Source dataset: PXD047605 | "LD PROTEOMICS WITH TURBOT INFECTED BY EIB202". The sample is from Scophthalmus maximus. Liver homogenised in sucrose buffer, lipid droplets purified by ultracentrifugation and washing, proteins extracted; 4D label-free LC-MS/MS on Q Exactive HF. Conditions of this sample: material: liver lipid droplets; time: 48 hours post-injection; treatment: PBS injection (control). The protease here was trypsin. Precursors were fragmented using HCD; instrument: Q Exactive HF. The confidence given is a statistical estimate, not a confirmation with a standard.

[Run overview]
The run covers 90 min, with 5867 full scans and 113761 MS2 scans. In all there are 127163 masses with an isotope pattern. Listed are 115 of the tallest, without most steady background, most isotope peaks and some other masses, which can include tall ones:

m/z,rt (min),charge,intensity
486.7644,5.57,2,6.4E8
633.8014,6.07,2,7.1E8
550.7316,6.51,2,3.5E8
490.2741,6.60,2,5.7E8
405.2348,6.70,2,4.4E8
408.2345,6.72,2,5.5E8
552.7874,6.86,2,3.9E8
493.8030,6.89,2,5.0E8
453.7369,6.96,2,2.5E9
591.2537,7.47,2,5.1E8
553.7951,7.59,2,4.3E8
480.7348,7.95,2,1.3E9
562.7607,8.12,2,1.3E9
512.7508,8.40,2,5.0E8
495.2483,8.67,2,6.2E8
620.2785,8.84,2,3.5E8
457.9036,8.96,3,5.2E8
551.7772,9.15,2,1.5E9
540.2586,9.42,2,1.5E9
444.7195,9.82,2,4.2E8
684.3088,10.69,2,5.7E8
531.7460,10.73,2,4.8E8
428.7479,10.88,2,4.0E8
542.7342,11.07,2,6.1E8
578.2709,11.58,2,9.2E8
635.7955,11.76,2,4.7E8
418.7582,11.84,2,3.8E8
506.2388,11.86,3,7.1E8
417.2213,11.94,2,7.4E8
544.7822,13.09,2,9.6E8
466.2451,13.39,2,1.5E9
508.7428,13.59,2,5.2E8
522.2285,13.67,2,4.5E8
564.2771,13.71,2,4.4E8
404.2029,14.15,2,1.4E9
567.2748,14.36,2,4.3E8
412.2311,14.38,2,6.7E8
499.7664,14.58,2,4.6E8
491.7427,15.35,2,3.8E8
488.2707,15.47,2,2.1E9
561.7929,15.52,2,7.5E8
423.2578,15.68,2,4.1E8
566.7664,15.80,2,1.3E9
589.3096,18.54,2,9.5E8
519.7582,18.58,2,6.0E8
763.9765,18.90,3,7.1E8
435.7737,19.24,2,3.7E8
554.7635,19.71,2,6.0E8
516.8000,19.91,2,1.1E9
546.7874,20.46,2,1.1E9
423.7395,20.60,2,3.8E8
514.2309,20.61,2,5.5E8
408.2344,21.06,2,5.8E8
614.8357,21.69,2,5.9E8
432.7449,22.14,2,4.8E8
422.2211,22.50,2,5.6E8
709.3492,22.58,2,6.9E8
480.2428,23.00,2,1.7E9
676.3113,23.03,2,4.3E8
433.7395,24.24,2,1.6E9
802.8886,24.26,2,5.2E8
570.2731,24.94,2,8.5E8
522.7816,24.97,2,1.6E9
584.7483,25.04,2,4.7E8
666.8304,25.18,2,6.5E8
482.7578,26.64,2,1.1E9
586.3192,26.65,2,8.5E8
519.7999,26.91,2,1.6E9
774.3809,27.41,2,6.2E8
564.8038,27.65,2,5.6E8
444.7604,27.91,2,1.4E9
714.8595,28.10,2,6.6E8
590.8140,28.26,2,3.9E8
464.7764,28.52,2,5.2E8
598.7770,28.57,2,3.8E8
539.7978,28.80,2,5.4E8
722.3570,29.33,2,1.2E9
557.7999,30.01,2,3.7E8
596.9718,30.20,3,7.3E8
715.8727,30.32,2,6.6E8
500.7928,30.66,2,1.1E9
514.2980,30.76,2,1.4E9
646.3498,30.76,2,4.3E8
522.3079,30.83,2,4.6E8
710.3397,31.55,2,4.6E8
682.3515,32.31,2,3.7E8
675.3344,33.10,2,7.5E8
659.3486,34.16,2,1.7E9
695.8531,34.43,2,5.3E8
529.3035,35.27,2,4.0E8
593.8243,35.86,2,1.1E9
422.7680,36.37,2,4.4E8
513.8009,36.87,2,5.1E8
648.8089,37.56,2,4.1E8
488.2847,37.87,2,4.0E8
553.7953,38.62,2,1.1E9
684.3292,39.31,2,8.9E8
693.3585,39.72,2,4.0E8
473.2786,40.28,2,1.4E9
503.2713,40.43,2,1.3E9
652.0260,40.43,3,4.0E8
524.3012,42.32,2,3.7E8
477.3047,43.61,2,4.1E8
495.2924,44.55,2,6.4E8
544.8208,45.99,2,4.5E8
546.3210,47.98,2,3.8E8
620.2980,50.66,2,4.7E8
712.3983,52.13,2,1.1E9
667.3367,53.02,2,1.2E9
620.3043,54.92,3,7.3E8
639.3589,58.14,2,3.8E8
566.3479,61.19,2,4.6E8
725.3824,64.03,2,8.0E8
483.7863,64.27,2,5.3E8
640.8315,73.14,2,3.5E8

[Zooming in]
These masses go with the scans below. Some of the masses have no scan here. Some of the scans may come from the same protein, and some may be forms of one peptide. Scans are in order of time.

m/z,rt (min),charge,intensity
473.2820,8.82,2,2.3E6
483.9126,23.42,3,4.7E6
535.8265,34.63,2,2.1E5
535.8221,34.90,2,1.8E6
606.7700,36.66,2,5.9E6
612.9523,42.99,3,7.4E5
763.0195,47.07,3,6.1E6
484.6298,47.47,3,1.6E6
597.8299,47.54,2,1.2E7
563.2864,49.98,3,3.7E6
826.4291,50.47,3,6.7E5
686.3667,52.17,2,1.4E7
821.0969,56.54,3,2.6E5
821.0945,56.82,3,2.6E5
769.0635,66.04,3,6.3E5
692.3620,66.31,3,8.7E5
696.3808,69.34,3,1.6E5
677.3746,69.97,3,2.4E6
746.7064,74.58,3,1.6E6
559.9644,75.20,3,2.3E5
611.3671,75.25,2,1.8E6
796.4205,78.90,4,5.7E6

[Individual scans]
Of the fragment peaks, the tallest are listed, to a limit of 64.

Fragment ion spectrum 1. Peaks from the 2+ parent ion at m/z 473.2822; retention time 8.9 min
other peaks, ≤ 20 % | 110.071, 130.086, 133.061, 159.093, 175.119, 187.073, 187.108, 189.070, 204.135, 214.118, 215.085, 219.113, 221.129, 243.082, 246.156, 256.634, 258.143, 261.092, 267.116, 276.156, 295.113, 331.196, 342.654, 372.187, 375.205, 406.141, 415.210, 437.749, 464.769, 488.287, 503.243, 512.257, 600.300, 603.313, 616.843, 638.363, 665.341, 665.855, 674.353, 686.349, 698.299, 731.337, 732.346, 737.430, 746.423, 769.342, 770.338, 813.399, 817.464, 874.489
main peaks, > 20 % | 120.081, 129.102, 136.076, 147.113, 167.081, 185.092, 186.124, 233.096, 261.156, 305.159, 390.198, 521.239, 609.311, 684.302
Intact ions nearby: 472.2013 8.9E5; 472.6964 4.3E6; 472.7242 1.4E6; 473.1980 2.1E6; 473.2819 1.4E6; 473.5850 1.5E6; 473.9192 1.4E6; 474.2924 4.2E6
Top candidate: KAC(+57.02)AIAALK (fairly high, 90%)
From: 6-phosphofructo-2-kinase domain-containing protein (si:dkey-96f10.1, A0A8D3DKH3)
Marked peaks: 129.102 y1-H2O; 147.113 y1; 130.086 y1-NH3; 817.464 y8; 746.423 y7; 464.769 prec-NH3^2+
Further peaks fit a co-eluting peptide: EMYMEGGK/2 at m/z 472.70, with 204.135 y2; 261.092 b2; 261.156 y3; 390.198 y4; 521.239 y5; 684.302 y6

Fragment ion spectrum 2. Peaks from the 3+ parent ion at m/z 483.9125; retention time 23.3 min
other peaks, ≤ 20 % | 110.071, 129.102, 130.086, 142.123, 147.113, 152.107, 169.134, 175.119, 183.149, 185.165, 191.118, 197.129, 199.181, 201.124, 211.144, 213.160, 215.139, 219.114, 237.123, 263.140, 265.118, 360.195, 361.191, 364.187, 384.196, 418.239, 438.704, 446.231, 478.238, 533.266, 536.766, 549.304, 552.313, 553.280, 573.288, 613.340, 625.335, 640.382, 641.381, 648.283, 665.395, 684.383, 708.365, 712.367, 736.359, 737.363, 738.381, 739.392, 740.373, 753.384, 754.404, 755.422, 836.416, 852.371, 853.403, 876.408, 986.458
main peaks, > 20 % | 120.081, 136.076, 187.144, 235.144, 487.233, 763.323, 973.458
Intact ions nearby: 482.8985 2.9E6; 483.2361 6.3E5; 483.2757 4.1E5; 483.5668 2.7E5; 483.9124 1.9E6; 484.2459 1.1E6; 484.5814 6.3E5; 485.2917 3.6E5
Top candidate: LTYVPLDDDKDR (high, 99%)
From: 6-phosphofructo-2-kinase domain-containing protein (si:dkey-96f10.1, A0A8D3DKH3)
Marked peaks: 487.233 y8^2+; 136.076 Y immonium; 973.458 y8; 763.323 y6; 187.144 a2; 235.144 int(YV-CO); 265.118 int(TY); 183.149 int(PL-CO); 215.139 b2; 876.408 y7; 237.123 int(TY-CO); 536.766 y9^2+; 175.119 y1; 211.144 int(PL); 438.704 y7^2+; 360.195 b3-H2O; 533.266 y4; 263.140 int(YV); 418.239 y3; 197.129 b2-H2O; 478.238 prec-NH3^3+; 364.187 int(TYV)

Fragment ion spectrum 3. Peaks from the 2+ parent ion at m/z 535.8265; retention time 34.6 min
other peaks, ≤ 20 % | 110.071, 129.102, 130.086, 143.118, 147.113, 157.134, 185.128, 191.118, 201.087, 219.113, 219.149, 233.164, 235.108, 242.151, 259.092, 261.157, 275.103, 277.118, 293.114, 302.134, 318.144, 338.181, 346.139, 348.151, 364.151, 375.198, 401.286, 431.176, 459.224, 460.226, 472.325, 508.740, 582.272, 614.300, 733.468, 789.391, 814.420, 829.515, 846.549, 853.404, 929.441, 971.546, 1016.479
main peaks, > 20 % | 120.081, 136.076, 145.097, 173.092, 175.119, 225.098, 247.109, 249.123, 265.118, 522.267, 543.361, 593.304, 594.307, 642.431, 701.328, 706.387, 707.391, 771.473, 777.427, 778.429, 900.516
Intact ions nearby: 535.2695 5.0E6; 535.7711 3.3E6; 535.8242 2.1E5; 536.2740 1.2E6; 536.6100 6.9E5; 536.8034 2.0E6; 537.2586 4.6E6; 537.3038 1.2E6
Top candidate: HSLILGFRK (low, 60%)
Marked peaks: 120.081 F immonium; 225.098 b2; 129.102 y1-H2O; 147.113 y1; 338.181 b3; 846.549 y7; 829.515 y7-NH3; 733.468 y6; 110.071 H immonium; 130.086 y1-NH3
Further peaks fit a co-eluting peptide: TAEEVAALIR/2 at m/z 536.80, with 173.092 b2; 175.119 y1; 302.134 b3; 401.286 y3; 431.176 b4; 472.325 y4; 543.361 y5; 642.431 y6; 771.473 y7; 900.516 y8; 971.546 y9

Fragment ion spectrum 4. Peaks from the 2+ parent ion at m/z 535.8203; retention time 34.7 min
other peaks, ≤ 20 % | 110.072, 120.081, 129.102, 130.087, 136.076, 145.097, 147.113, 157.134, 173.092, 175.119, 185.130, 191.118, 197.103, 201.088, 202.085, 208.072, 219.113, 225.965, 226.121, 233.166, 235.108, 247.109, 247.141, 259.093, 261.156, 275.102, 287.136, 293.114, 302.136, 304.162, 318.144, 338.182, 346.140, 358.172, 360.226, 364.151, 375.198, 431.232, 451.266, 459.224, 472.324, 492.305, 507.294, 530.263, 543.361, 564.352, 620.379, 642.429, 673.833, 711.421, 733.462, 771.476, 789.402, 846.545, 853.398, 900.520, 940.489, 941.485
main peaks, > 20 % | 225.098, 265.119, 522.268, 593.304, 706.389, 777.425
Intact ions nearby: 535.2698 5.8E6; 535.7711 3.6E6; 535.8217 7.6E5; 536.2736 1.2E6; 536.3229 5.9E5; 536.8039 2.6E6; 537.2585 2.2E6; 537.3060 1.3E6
Top candidate: SHLLLFVNK (high, 99%)
From: Endoplasmic reticulum resident protein 27 (LOC118313210, A0A8D3ARC4)
Marked peaks: 225.098 b2; 120.081 F immonium; 338.182 b3; 846.545 y7; 129.102 y1-H2O; 733.462 y6; 261.156 y2; 147.113 y1; 711.421 b6; 492.305 y8^2+; 451.266 b4; 130.087 y1-NH3; 564.352 b5; 110.072 H immonium; 197.103 a2; 620.379 y5; 507.294 y4; 360.226 y3
Further peaks fit a co-eluting peptide: EYALAFAER/2 at m/z 535.27, with 175.119 y1; 293.114 b2; 304.162 y2; 364.151 b3; 375.198 y3; 522.268 y4; 593.304 y5; 706.389 y6; 777.425 y7; 940.489 y8

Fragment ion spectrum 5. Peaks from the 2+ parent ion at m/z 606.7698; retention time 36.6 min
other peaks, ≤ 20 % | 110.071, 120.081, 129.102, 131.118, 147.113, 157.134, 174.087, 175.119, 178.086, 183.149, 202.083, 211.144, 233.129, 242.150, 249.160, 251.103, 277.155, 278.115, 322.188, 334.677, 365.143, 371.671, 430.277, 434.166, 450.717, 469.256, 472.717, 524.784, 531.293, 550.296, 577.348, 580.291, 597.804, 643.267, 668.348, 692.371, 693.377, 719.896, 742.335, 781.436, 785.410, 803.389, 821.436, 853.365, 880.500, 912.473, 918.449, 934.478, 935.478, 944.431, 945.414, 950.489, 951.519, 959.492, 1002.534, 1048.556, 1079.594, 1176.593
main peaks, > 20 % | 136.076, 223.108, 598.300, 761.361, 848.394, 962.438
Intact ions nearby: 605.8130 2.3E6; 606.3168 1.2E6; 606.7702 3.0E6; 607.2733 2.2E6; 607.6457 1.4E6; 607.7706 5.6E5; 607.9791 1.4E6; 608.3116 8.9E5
Top candidate: SYNSYEFFR (high, 99%)
From: 6-phosphofructo-2-kinase domain-containing protein (si:dkey-96f10.1, A0A8D3DKH3)
Marked peaks: 223.108 a2; 962.438 y7; 136.076 Y immonium; 848.394 y6; 761.361 y5; 598.300 y4; 945.414 y7-NH3; 251.103 b2; 175.119 y1; 469.256 y3; 120.081 F immonium; 944.431 y7-H2O; 202.083 int(NS); 365.143 b3; 322.188 y2; 174.087 int(NS-CO); 278.115 int(YN); 580.291 y4-H2O; 472.717 y7-H2O^2+; 434.166 b4-H2O
Further peaks fit a co-eluting peptide: HNMPYVQAVIHEVQR/3 at m/z 607.64, with 643.267 b5; 668.348 y5; 742.335 b6; 781.436 y6; 880.500 y7; 1079.594 y9

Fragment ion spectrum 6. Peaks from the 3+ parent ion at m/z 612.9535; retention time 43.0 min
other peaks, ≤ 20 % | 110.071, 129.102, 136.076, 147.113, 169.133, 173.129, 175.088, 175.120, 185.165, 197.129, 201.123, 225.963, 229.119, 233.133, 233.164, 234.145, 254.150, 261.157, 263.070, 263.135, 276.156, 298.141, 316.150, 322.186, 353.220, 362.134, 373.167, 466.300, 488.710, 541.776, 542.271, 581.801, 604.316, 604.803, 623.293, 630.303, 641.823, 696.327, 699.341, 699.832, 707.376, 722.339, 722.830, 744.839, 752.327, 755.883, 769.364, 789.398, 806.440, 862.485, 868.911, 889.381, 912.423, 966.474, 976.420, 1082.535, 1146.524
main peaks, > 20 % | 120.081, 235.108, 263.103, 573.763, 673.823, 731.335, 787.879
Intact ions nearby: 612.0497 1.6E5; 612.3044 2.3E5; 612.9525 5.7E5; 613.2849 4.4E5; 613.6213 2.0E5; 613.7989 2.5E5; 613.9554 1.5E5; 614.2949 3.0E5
Top candidate: DFIDSLGLSHEQNM(+15.99)SK (high, 99%)
From: Eukaryotic translation initiation factor 3 subunit M (EIF3M, A0A2U9BCI5)
Marked peaks: 235.108 a2; 731.335 y13^2+; 263.103 b2; 120.081 F immonium; 673.823 y12^2+; 787.879 y14^2+; 573.763 y10^2+; 699.341 y13-CH4SO^2+; 129.102 y1-H2O; 630.303 y11^2+; 147.113 y1; 201.123 int(SL); 976.420 y8; 110.071 H immonium; 173.129 int(SL-CO); 755.883 y14-CH4SO^2+; 722.339 y13-H2O^2+; 752.327 y6; 298.141 int(IDS-H2O); 912.423 y8-CH4SO; 1146.524 y10; 889.381 y7; 488.710 y8^2+; 641.823 y12-CH4SO^2+; 234.145 y2; 229.119 int(ID); 316.150 int(IDS); 722.830 y13-NH3^2+; 623.293 y5

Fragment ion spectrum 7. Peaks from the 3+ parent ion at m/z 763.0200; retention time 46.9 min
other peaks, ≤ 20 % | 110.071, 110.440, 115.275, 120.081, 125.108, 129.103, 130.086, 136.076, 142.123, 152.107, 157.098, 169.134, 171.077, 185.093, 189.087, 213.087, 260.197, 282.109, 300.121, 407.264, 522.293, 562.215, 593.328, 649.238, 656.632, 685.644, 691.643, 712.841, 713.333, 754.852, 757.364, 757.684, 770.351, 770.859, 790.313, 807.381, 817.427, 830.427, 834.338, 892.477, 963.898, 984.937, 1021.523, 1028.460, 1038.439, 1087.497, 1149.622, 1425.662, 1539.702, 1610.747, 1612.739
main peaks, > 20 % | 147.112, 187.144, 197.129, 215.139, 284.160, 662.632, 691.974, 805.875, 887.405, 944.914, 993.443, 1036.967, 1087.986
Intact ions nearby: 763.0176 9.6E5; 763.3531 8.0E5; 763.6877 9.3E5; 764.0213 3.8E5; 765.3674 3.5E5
Top candidate: LTSPDYADC(+57.02)DKEEAVADFLK (high, 99%)
From: 6-phosphofructo-2-kinase domain-containing protein (si:dkey-96f10.1, A0A8D3DKH3)
Marked peaks: 993.443 y17^2+; 1036.967 y18^2+; 662.632 y17^3+; 187.144 a2; 197.129 b2-H2O; 887.405 y15^2+; 284.160 b3-H2O; 215.139 b2; 944.914 y16^2+; 691.974 y18^3+ isotope; 147.112 y1; 805.875 y14^2+; 593.328 y5; 691.643 y18^3+; 260.197 y2; 1087.497 y19^2+; 129.103 y1-H2O; 120.081 F immonium; 407.264 y3; 712.841 y12^2+; 770.859 y13^2+ isotope; 213.087 int(PD); 300.121 int(SPD); 770.351 y13^2+; 157.098 int(SP-CO); 892.477 y8; 136.076 Y immonium; 282.109 int(SPD-H2O); 185.093 int(SP); 1021.523 y9; 522.293 y4; 171.077 int(TS-H2O); 130.086 y1-NH3; 1539.702 y13; 1028.460 y18-NH3^2+; 562.215 int(PDYAD); 189.087 int(TS); 1149.622 y10; 984.937 y17-NH3^2+; 1610.747 y14

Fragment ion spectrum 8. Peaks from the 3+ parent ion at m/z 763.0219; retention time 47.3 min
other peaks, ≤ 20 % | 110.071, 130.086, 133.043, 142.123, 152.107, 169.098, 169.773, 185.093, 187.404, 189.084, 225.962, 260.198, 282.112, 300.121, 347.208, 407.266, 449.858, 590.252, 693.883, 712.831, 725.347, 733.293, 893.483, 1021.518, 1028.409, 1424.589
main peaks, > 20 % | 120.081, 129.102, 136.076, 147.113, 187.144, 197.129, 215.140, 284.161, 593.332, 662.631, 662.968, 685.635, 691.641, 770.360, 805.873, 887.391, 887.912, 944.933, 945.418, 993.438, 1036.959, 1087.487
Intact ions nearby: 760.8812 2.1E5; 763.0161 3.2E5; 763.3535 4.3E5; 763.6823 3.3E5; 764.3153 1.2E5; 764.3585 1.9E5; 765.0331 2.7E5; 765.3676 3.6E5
The same precursor as scan 7 and at about the same time. Shared peaks include that scan's y14^2+, y15^2+, y16^2+, y17^2+, y17^3+, y18^2+, y18^3+ and y19^2+.
Top candidate: LTSPDYADC(+57.02)DKEEAVADFLK (high, 99%)
From: 6-phosphofructo-2-kinase domain-containing protein (si:dkey-96f10.1, A0A8D3DKH3)
Marked peaks: 1036.959 y18^2+; 993.438 y17^2+; 187.144 a2; 662.968 y17^3+ isotope; 197.129 b2-H2O; 129.102 y1-H2O; 887.391 y15^2+; 215.140 b2; 147.113 y1; 136.076 Y immonium; 1087.487 y19^2+; 284.161 b3-H2O; 593.332 y5; 662.631 y17^3+; 944.933 y16^2+; 691.641 y18^3+; 805.873 y14^2+; 120.081 F immonium; 770.360 y13^2+; 407.266 y3; 712.831 y12^2+; 300.121 int(SPD); 1021.518 y9; 130.086 y1-NH3; 260.198 y2; 282.112 int(SPD-H2O); 185.093 int(SP); 133.043 C(cam) immonium

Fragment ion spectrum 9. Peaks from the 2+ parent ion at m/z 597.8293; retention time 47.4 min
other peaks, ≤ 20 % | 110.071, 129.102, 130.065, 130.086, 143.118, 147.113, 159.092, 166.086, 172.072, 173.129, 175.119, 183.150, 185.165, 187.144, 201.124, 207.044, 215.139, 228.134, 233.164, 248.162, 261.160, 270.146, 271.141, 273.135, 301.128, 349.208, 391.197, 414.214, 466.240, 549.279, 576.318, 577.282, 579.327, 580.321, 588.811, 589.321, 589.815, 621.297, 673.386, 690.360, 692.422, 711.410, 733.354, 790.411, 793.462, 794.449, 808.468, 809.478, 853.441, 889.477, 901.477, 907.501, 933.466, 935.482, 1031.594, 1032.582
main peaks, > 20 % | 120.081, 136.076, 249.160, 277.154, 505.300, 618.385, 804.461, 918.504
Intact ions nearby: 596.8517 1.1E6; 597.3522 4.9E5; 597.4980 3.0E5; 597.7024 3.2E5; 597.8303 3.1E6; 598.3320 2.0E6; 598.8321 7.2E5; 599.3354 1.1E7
Top candidate: YLNWIGVTTK (high, 99%)
From: 6-phosphofructo-2-kinase domain-containing protein (si:dkey-96f10.1, A0A8D3DKH3)
Marked peaks: 136.076 Y immonium; 249.160 a2; 918.504 y8; 505.300 y5; 618.385 y6; 804.461 y7; 277.154 b2; 349.208 y3; 391.197 b3; 129.102 y1-H2O; 147.113 y1; 301.128 int(NW); 273.135 int(NW-CO); 901.477 y8-NH3; 159.092 W immonium; 1031.594 y9; 248.162 y2; 414.214 int(LNW); 228.134 int(LN); 589.321 prec-NH3^2+; 577.282 b4; 201.124 int(VT); 549.279 a4; 173.129 int(VT-CO); 130.086 y1-NH3; 690.360 b5

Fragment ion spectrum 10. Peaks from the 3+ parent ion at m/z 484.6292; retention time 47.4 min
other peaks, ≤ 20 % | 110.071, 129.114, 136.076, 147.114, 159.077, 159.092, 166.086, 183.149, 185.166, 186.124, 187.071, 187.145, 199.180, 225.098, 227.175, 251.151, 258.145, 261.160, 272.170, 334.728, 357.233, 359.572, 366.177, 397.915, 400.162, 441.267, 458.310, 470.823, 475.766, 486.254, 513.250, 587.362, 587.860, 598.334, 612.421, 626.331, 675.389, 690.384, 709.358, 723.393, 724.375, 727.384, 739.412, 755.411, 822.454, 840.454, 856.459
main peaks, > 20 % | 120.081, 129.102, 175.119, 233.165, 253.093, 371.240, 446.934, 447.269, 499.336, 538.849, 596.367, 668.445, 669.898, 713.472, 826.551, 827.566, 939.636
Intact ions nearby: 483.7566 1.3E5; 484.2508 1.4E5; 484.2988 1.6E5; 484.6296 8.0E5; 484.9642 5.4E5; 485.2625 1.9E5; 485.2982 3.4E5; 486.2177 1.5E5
Top candidate: LFDHLLTLKPVR (high, 99%)
From: Eukaryotic translation initiation factor 3 subunit M (EIF3M, A0A2U9BCI5)
Marked peaks: 371.240 y3; 120.081 F immonium; 233.165 a2; 596.367 y10^2+; 669.898 y11^2+; 826.551 y7; 538.849 y9^2+; 713.472 y6; 447.269 y11^3+ isotope; 253.093 int(DH); 446.934 y11^3+; 175.119 y1; 939.636 y8; 499.336 y4; 626.331 b5; 612.421 y5; 110.071 H immonium; 822.454 b7-H2O; 366.177 int(DHL); 400.162 int(FDH); 359.572 y9^3+; 261.160 b2; 513.250 b4; 397.915 y10^3+; 199.180 int(LL-CO); 587.860 y10-NH3^2+; 840.454 b7; 739.412 b6; 598.334 a5; 227.175 int(LL); 357.233 y6^2+; 251.151 int(HL); 587.362 y10-H2O^2+; 186.124 y3^2+; 129.114 R immonium; 225.098 int(DH-CO)

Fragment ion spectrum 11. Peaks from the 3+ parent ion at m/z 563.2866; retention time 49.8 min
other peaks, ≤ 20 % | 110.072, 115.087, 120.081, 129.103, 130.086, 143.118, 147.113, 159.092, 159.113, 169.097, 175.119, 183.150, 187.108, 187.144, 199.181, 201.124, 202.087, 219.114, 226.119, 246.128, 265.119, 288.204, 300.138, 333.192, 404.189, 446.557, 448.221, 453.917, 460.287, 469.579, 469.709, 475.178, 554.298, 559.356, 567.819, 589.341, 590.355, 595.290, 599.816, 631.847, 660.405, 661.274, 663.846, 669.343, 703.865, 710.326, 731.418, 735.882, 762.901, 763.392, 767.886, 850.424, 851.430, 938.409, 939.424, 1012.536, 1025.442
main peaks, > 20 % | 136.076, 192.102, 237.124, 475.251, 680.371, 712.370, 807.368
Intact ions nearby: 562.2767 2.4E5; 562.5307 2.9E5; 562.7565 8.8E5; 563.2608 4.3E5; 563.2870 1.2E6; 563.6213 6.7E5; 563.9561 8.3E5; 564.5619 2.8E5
Top candidate: no peptide assigned
Several fragments fit a peptide of similar m/z: VSMPDFDWK/2 at m/z 562.76, with 147.113 y1; 187.108 b2; 333.192 y2; 448.221 y3; 595.290 y4; 807.368 y6; 938.409 y7; 1025.442 y8

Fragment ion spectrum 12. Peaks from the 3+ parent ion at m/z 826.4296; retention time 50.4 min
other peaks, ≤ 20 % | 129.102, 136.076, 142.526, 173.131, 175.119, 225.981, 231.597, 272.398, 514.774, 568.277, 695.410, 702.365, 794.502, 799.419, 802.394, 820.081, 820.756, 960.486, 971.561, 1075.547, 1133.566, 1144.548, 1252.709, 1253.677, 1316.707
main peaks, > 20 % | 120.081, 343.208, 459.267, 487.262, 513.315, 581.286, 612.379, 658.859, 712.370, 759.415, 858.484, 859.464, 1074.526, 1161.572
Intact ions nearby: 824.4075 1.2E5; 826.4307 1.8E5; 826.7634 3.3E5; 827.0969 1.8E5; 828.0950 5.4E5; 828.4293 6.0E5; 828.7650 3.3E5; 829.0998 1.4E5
Top candidate: RGSSVPQFTNSPTM(+15.99)IVM(+15.99)VGLPAR (high, 99%)
From: 6-phosphofructo-2-kinase domain-containing protein (si:dkey-96f10.1, A0A8D3DKH3)
Marked peaks: 487.262 b5; 343.208 y3; 513.315 y5; 658.859 y12^2+; 759.415 y7; 1161.572 b11; 712.370 b7; 858.484 y8; 581.286 b11^2+; 612.379 y6; 120.081 F immonium; 1074.526 b10; 459.267 a5; 960.486 b9; 1316.707 y12; 820.756 prec-NH3^3+; 1252.709 y12-CH4SO; 1133.566 a11; 175.119 y1; 1144.548 b11-NH3; 971.561 y9; 702.365 y13^2+

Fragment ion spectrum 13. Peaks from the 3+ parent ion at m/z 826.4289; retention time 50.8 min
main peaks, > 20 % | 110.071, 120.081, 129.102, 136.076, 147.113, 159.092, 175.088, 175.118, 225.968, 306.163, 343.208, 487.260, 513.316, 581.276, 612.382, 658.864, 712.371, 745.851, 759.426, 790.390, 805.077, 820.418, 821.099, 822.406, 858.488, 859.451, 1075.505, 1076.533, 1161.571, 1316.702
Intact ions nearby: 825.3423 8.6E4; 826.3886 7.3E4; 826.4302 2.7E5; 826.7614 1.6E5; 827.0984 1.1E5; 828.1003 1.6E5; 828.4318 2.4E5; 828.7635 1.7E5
Same precursor as scan 12 and at about the same time. Recurring here: that scan's y1, y3, y5, y6, y7, y8, y12 and y12^2+.
Top candidate: RGSSVPQFTNSPTM(+15.99)IVM(+15.99)VGLPAR (fairly high, 90%)
From: 6-phosphofructo-2-kinase domain-containing protein (si:dkey-96f10.1, A0A8D3DKH3)
Marked peaks: 487.260 b5; 120.081 F immonium; 343.208 y3; 513.316 y5; 1161.571 b11; 1316.702 y12; 759.426 y7; 858.488 y8; 712.371 b7; 175.118 y1; 612.382 y6; 658.864 y12^2+; 581.276 b11^2+; 820.418 prec-H2O^3+; 859.451 b8

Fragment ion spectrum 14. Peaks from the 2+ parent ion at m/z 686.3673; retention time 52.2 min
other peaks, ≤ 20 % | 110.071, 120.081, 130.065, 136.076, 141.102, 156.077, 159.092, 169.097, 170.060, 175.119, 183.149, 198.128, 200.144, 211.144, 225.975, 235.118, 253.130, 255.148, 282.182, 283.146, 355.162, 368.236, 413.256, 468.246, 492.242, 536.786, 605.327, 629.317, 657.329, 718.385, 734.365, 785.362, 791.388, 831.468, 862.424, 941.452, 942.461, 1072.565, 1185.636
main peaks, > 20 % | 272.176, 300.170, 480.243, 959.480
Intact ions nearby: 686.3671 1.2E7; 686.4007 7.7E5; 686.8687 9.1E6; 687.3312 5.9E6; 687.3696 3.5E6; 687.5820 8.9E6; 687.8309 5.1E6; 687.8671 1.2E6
Top candidate: WLLPAGEISTER (high, 99%)
From: Endoplasmic reticulum resident protein 27 (LOC118313210, A0A8D3ARC4)
Marked peaks: 959.480 y9; 300.170 b2; 272.176 a2; 480.243 y9^2+; 1072.565 y10; 536.786 y10^2+; 791.388 y7; 862.424 y8; 413.256 b3; 159.092 W immonium; 605.327 y5; 175.119 y1; 282.182 int(LPA); 1185.636 y11; 169.097 int(PA); 492.242 y4; 141.102 int(PA-CO); 211.144 int(LP); 734.365 y6; 942.461 y9-NH3; 183.149 int(LP-CO); 355.162 int(PAGE); 468.246 int(PAGEI)

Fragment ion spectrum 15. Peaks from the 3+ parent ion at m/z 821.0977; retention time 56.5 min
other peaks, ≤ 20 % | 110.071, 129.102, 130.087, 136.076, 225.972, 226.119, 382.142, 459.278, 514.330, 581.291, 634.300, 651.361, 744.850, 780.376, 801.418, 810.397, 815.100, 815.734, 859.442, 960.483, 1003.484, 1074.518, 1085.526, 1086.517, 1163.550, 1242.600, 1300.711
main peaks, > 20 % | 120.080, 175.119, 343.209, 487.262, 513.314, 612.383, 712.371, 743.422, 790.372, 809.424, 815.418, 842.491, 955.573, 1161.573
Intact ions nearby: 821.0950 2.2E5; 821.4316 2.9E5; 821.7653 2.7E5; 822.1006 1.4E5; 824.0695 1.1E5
Relative to scan 13, the neutral mass is about 15.99 Da lighter. The peaks in common include scan 13's b5, b7, b8, b11, y1, y3, y5 and y6. Shifted by that mass: scan 13's y7 to 743.422, y8 to 842.491, y12 to 1300.711.
Top candidate: RGSSVPQFTNSPTM(+15.99)IVMVGLPAR (high, 99%)
From: 6-phosphofructo-2-kinase domain-containing protein (si:dkey-96f10.1, A0A8D3DKH3)
Marked peaks: 487.262 b5; 743.422 y7; 842.491 y8; 513.314 y5; 1161.573 b11; 712.371 b7; 343.209 y3; 120.080 F immonium; 955.573 y9; 815.418 prec-NH3^3+; 612.383 y6; 175.119 y1; 581.291 b11^2+; 859.442 b8; 960.483 b9; 810.397 b15^2+; 1300.711 y12; 744.850 b14-H2O^2+; 226.119 int(PQ)

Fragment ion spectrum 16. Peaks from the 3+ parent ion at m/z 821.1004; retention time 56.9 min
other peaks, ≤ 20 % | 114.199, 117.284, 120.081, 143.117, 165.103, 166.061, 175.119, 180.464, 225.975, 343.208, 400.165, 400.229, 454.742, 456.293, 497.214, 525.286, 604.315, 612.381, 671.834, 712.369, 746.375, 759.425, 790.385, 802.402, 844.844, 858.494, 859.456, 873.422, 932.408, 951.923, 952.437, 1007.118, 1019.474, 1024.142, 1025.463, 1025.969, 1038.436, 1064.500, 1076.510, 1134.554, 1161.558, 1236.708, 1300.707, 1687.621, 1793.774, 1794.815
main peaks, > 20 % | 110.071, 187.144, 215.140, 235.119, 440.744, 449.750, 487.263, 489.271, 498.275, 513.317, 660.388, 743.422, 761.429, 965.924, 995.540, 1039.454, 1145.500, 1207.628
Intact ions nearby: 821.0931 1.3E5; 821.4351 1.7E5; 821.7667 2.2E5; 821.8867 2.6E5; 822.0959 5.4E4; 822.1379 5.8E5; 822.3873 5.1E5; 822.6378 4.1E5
The same precursor as scan 15 and at about the same time. A modification may sit on another residue here, which would move the fragments between the two sites. The peaks in common include that scan's b7, b8, b11, y1, y3, y5, y6 and y12.
Top candidate: RGSSVPQFTNSPTMIVM(+15.99)VGLPAR (fairly high, 85%) or RGSSVPQFTNSPTM(+15.99)IVMVGLPAR (very low, 5%)
The fragments leave the site open.
From: 6-phosphofructo-2-kinase domain-containing protein (si:dkey-96f10.1, A0A8D3DKH3)
Marked peaks for the leading candidate: 487.263 b5; 513.317 y5; 120.081 F immonium; 343.208 y3; 175.119 y1; 712.369 b7; 858.494 y8; 759.425 y7; 1161.558 b11; 802.402 b15^2+; 1300.707 y12; 456.293 y4; 859.456 b8; 612.381 y6; 1236.708 y12-CH4SO; 671.834 b13-NH3^2+
Further peaks fit a co-eluting peptide: TLFQLC(+57.02)HYAVSNDEDHFPDPHTFIPQR/4 at m/z 821.89, with 215.140 b2; 400.229 y3; 761.429 y6; 995.540 y8; 1207.628 y10; 1793.774 b15

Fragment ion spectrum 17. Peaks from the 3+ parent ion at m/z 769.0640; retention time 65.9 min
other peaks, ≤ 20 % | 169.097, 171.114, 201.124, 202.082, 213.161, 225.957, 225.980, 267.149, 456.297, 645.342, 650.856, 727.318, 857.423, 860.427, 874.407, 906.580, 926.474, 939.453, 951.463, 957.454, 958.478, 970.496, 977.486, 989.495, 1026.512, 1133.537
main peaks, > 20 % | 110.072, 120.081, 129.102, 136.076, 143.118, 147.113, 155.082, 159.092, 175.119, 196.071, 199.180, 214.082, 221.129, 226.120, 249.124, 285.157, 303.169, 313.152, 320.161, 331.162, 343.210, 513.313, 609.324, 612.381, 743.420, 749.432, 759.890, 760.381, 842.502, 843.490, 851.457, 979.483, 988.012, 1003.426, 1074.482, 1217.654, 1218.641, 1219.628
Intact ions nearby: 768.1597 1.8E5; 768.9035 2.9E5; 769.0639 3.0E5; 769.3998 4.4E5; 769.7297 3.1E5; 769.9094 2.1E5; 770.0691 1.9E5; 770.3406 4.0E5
Relative to scan 15, this peptide measures about 156.10 Da lighter. Shared peaks include that scan's y1, y3, y5, y6, y7 and y8. Moved by the same mass: that scan's b5 to 331.162 (b4 here).
Top candidate: GSSVPQFTNSPTM(+15.99)IVMVGLPAR (fairly high, 90%)
From: 6-phosphofructo-2-kinase domain-containing protein (si:dkey-96f10.1, A0A8D3DKH3)
Marked peaks: 743.420 y7; 120.081 F immonium; 513.313 y5; 842.502 y8; 612.381 y6; 343.210 y3; 313.152 b4-H2O; 988.012 y18^2+; 175.119 y1; 214.082 b3-H2O; 303.169 a4; 979.483 y18-NH3^2+; 331.162 b4; 456.297 y4; 650.856 y12^2+

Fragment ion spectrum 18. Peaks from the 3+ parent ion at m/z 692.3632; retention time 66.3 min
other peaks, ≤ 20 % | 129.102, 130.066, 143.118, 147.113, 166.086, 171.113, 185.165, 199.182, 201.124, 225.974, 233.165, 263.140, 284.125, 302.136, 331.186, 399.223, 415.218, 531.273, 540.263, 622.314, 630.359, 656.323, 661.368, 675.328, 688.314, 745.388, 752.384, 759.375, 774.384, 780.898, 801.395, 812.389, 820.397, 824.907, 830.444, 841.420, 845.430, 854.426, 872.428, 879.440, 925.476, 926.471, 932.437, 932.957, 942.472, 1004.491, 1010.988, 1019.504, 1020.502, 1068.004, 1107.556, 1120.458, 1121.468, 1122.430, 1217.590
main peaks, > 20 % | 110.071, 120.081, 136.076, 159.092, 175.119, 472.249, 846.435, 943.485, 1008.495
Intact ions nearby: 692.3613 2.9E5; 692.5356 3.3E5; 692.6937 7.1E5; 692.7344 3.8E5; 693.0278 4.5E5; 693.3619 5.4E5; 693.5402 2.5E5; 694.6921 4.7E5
Top candidate: VAATC(+57.02)NAIAFIPTDLDQVR (fairly high, 90%)
From: Eukaryotic translation initiation factor 3 subunit M (EIF3M, A0A2U9BCI5)
Marked peaks: 943.485 y8; 120.081 F immonium; 472.249 y8^2+; 846.435 y7; 175.119 y1; 872.428 b9; 630.359 y5; 745.388 y6; 688.314 b7; 1020.502 b10 isotope; 143.118 a2; 1019.504 b10; 926.471 y8-NH3; 801.395 b8; 854.426 b9-H2O; 925.476 y8-H2O; 171.113 b2

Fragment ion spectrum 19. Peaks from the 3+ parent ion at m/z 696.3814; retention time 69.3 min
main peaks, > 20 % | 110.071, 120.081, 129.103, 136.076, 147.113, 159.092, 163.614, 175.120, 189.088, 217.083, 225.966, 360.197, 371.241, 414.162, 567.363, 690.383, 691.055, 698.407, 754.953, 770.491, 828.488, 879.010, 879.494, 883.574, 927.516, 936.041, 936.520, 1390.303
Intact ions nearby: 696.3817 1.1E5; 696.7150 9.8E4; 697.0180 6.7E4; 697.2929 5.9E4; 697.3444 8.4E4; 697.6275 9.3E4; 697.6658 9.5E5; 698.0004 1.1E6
Top candidate: DTNTFLFDHLLTLK(+57.02)PVR (medium, 70%)
From: Eukaryotic translation initiation factor 3 subunit M (EIF3M, A0A2U9BCI5), if the peptide is right
Marked peaks: 754.953 y12^2+; 120.081 F immonium; 698.407 y11^2+; 828.488 y13^2+; 770.491 y6; 927.516 y15-NH3^2+; 879.010 y14^2+; 110.071 H immonium; 936.041 y15^2+; 883.574 y7; 189.088 a2; 371.241 y3; 567.363 y9^2+; 690.383 prec-H2O^3+; 217.083 b2; 175.120 y1; 414.162 b4-H2O

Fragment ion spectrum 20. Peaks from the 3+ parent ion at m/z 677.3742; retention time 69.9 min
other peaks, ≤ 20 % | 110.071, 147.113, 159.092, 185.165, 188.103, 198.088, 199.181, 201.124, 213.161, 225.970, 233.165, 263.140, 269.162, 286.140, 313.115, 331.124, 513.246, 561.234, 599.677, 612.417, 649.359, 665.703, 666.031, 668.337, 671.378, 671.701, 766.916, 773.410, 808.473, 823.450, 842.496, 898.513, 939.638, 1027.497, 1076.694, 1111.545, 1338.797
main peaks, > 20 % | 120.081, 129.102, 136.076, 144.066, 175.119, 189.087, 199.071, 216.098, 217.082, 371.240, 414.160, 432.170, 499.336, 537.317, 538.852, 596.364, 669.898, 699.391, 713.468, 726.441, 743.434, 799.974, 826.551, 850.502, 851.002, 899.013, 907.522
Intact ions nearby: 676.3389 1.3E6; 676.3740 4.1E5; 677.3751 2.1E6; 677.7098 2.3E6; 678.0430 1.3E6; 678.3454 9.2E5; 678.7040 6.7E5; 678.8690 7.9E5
Relative to scan 10, the neutral mass is about 578.23 Da heavier. Shared peaks include that scan's y4, y5, y6, y7, y8, y9^2+, y10^2+ and y11^2+.
Top candidate: DTNTFLFDHLLTLKPVR (high, 99%)
From: Eukaryotic translation initiation factor 3 subunit M (EIF3M, A0A2U9BCI5)
Marked peaks: 726.441 y12^2+; 799.974 y13^2+; 669.898 y11^2+; 189.087 a2; 120.081 F immonium; 851.002 y14^2+ isotope; 850.502 y14^2+; 907.522 y15^2+; 713.468 y6; 217.082 b2; 899.013 y15-NH3^2+; 826.551 y7; 175.119 y1; 371.240 y3; 538.852 y9^2+; 596.364 y10^2+; 216.098 int(TN); 199.071 b2-H2O; 432.170 b4; 499.336 y4; 414.160 b4-H2O; 939.638 y8; 671.701 prec-NH3^3+; 110.071 H immonium; 1076.694 y9; 898.513 y15-H2O^2+; 313.115 b3-H2O; 1338.797 y11; 612.417 y5; 331.124 b3; 198.088 int(TN-H2O); 188.103 int(TN-CO); 561.234 b5-H2O; 513.246 int(LFDH)

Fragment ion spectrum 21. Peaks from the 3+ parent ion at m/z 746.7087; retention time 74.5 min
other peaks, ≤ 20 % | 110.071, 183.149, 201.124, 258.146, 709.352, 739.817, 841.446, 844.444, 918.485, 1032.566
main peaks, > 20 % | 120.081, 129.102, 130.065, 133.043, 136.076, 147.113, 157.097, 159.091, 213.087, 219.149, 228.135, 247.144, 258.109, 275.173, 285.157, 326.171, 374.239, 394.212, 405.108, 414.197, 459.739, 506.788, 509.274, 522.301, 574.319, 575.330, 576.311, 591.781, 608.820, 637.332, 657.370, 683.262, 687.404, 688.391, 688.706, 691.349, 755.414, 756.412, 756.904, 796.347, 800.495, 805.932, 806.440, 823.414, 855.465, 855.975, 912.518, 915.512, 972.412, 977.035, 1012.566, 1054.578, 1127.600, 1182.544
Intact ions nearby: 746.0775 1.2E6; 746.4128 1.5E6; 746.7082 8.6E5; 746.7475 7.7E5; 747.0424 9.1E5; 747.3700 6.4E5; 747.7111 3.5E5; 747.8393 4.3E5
Top candidate: VFFVESIC(+57.02)EDPDIIAENIK (high, 99%)
From: 6-phosphofructo-2-kinase domain-containing protein (si:dkey-96f10.1, A0A8D3DKH3)
Marked peaks: 120.081 F immonium; 129.102 y1-H2O; 1012.566 y9; 687.404 y6; 574.319 y5; 219.149 a2; 506.788 y9^2+; 247.144 b2; 405.108 int(C(+57.02)ED); 147.113 y1; 394.212 b3; 800.495 y7; 133.043 C(cam) immonium; 1127.600 y10; 374.239 y3; 326.171 int(PDI); 915.512 y8; 691.349 b6-H2O; 709.352 b6

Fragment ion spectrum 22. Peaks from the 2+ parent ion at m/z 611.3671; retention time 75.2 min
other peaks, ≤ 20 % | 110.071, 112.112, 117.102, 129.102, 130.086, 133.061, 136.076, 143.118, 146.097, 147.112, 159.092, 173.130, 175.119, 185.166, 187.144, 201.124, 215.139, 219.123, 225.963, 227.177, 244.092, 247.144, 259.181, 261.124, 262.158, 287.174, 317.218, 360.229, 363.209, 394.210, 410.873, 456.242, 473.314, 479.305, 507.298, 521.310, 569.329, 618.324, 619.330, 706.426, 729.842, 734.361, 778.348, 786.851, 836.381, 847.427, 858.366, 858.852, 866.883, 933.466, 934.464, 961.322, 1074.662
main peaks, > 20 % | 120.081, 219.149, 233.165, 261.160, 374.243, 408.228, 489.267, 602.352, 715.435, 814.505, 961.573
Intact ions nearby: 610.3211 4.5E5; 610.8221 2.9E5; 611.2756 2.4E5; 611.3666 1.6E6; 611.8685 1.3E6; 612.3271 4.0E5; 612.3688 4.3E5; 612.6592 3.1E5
Top candidate: FLFVLIN(+0.98)GAVK (high, 99%)
From: Endoplasmic reticulum resident protein 27 (LOC118313210, A0A8D3ARC4)
Marked peaks: 233.165 a2; 120.081 F immonium; 715.435 y7; 961.573 y9; 261.160 b2; 814.505 y8; 602.352 y6; 489.267 y5; 408.228 b3; 219.149 int(FV-CO); 374.243 y4; 247.144 int(FV); 360.229 int(LFV); 147.112 y1; 129.102 y1-H2O; 507.298 b4; 317.218 y3; 479.305 a4; 1074.662 y10; 473.314 int(LFVL); 244.092 int(N(+0.98)GA); 130.086 y1-NH3; 227.177 int(LI)

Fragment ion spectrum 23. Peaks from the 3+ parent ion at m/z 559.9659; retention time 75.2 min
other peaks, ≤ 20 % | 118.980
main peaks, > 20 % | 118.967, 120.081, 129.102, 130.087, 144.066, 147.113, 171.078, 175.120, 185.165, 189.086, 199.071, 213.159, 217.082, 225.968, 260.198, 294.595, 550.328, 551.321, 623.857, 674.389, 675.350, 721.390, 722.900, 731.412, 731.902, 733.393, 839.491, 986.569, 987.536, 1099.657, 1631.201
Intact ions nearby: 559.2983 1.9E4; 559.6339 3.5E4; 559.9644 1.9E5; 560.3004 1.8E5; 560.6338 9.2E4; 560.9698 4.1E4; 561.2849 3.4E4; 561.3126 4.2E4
Compared with scan 20, this peptide measures about 352.22 Da lighter. The peaks in common include scan 20's b2. Moved by the same mass, divided by the ion's charge: that scan's y4 to 147.113 (y1 here), y5 to 260.198 (y2 here), y11 to 986.569 (y8 here), y12^2+ to 550.328 (y9^2+ here), y13^2+ to 623.857 (y10^2+ here).
Top candidate: DTNTFLFDHLLTLK (high, 99%)
From: Eukaryotic translation initiation factor 3 subunit M (EIF3M, A0A2U9BCI5)
Marked peaks: 189.086 a2; 120.081 F immonium; 986.569 y8; 623.857 y10^2+; 147.113 y1; 217.082 b2; 674.389 y11^2+; 722.900 y12-NH3^2+; 129.102 y1-H2O; 550.328 y9^2+; 199.071 b2-H2O; 260.198 y2; 130.087 y1-NH3; 1099.657 y9; 839.491 y7; 731.412 y12^2+

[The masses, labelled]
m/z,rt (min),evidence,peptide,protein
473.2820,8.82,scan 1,KAC(+57.02)AIAALK,si:dkey-96f10.1
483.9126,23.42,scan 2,LTYVPLDDDKDR,si:dkey-96f10.1
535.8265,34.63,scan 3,HSLILGFRK (uncertain),-
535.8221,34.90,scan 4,SHLLLFVNK,Endoplasmic reticulum resident protein 27 (A0A8D3ARC4)
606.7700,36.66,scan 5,SYNSYEFFR,si:dkey-96f10.1
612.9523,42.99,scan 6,DFIDSLGLSHEQNM(+15.99)SK,EIF3M
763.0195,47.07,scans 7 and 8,LTSPDYADC(+57.02)DKEEAVADFLK,si:dkey-96f10.1
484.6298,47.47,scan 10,LFDHLLTLKPVR,EIF3M
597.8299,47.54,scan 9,YLNWIGVTTK,si:dkey-96f10.1
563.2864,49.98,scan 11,no label,-
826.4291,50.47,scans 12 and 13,RGSSVPQFTNSPTM(+15.99)IVM(+15.99)VGLPAR,si:dkey-96f10.1
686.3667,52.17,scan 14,WLLPAGEISTER,Endoplasmic reticulum resident protein 27 (A0A8D3ARC4)
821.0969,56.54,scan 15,RGSSVPQFTNSPTM(+15.99)IVMVGLPAR,si:dkey-96f10.1
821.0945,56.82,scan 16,RGSSVPQFTNSPTMIVM(+15.99)VGLPAR (site uncertain),si:dkey-96f10.1
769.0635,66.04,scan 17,GSSVPQFTNSPTM(+15.99)IVMVGLPAR,si:dkey-96f10.1
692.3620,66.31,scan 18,VAATC(+57.02)NAIAFIPTDLDQVR,EIF3M
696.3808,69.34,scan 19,DTNTFLFDHLLTLK(+57.02)PVR (uncertain),"EIF3M, if the peptide is right"
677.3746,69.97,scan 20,DTNTFLFDHLLTLKPVR,EIF3M
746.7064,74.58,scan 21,VFFVESIC(+57.02)EDPDIIAENIK,si:dkey-96f10.1
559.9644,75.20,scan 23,DTNTFLFDHLLTLK,EIF3M
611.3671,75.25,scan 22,FLFVLIN(+0.98)GAVK,Endoplasmic reticulum resident protein 27 (A0A8D3ARC4)
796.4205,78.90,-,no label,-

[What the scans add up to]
- Scans 1, 2, 5, 7, 8, 9, 12, 13, 15, 16, 17 and 21: 8 peptides of 6-phosphofructo-2-kinase domain-containing protein (si:dkey-96f10.1, A0A8D3DKH3). These scans cover residues 29-51, 63-72, 86-94, 105-113, 139-157, 161-180 and 187-198 of its 456 residues.
- Scans 4, 14 and 22: 3 peptides of Endoplasmic reticulum resident protein 27 (LOC118313210, A0A8D3ARC4). These scans cover residues 145-153, 176-186 and 216-227 of its 265 residues.
- Scans 6, 10, 18, 20 and 23: 5 peptides of Eukaryotic translation initiation factor 3 subunit M (EIF3M, A0A2U9BCI5). These scans cover residues 130-148, 214-230 and 261-276 of its 375 residues. Scan 19 may belong here too.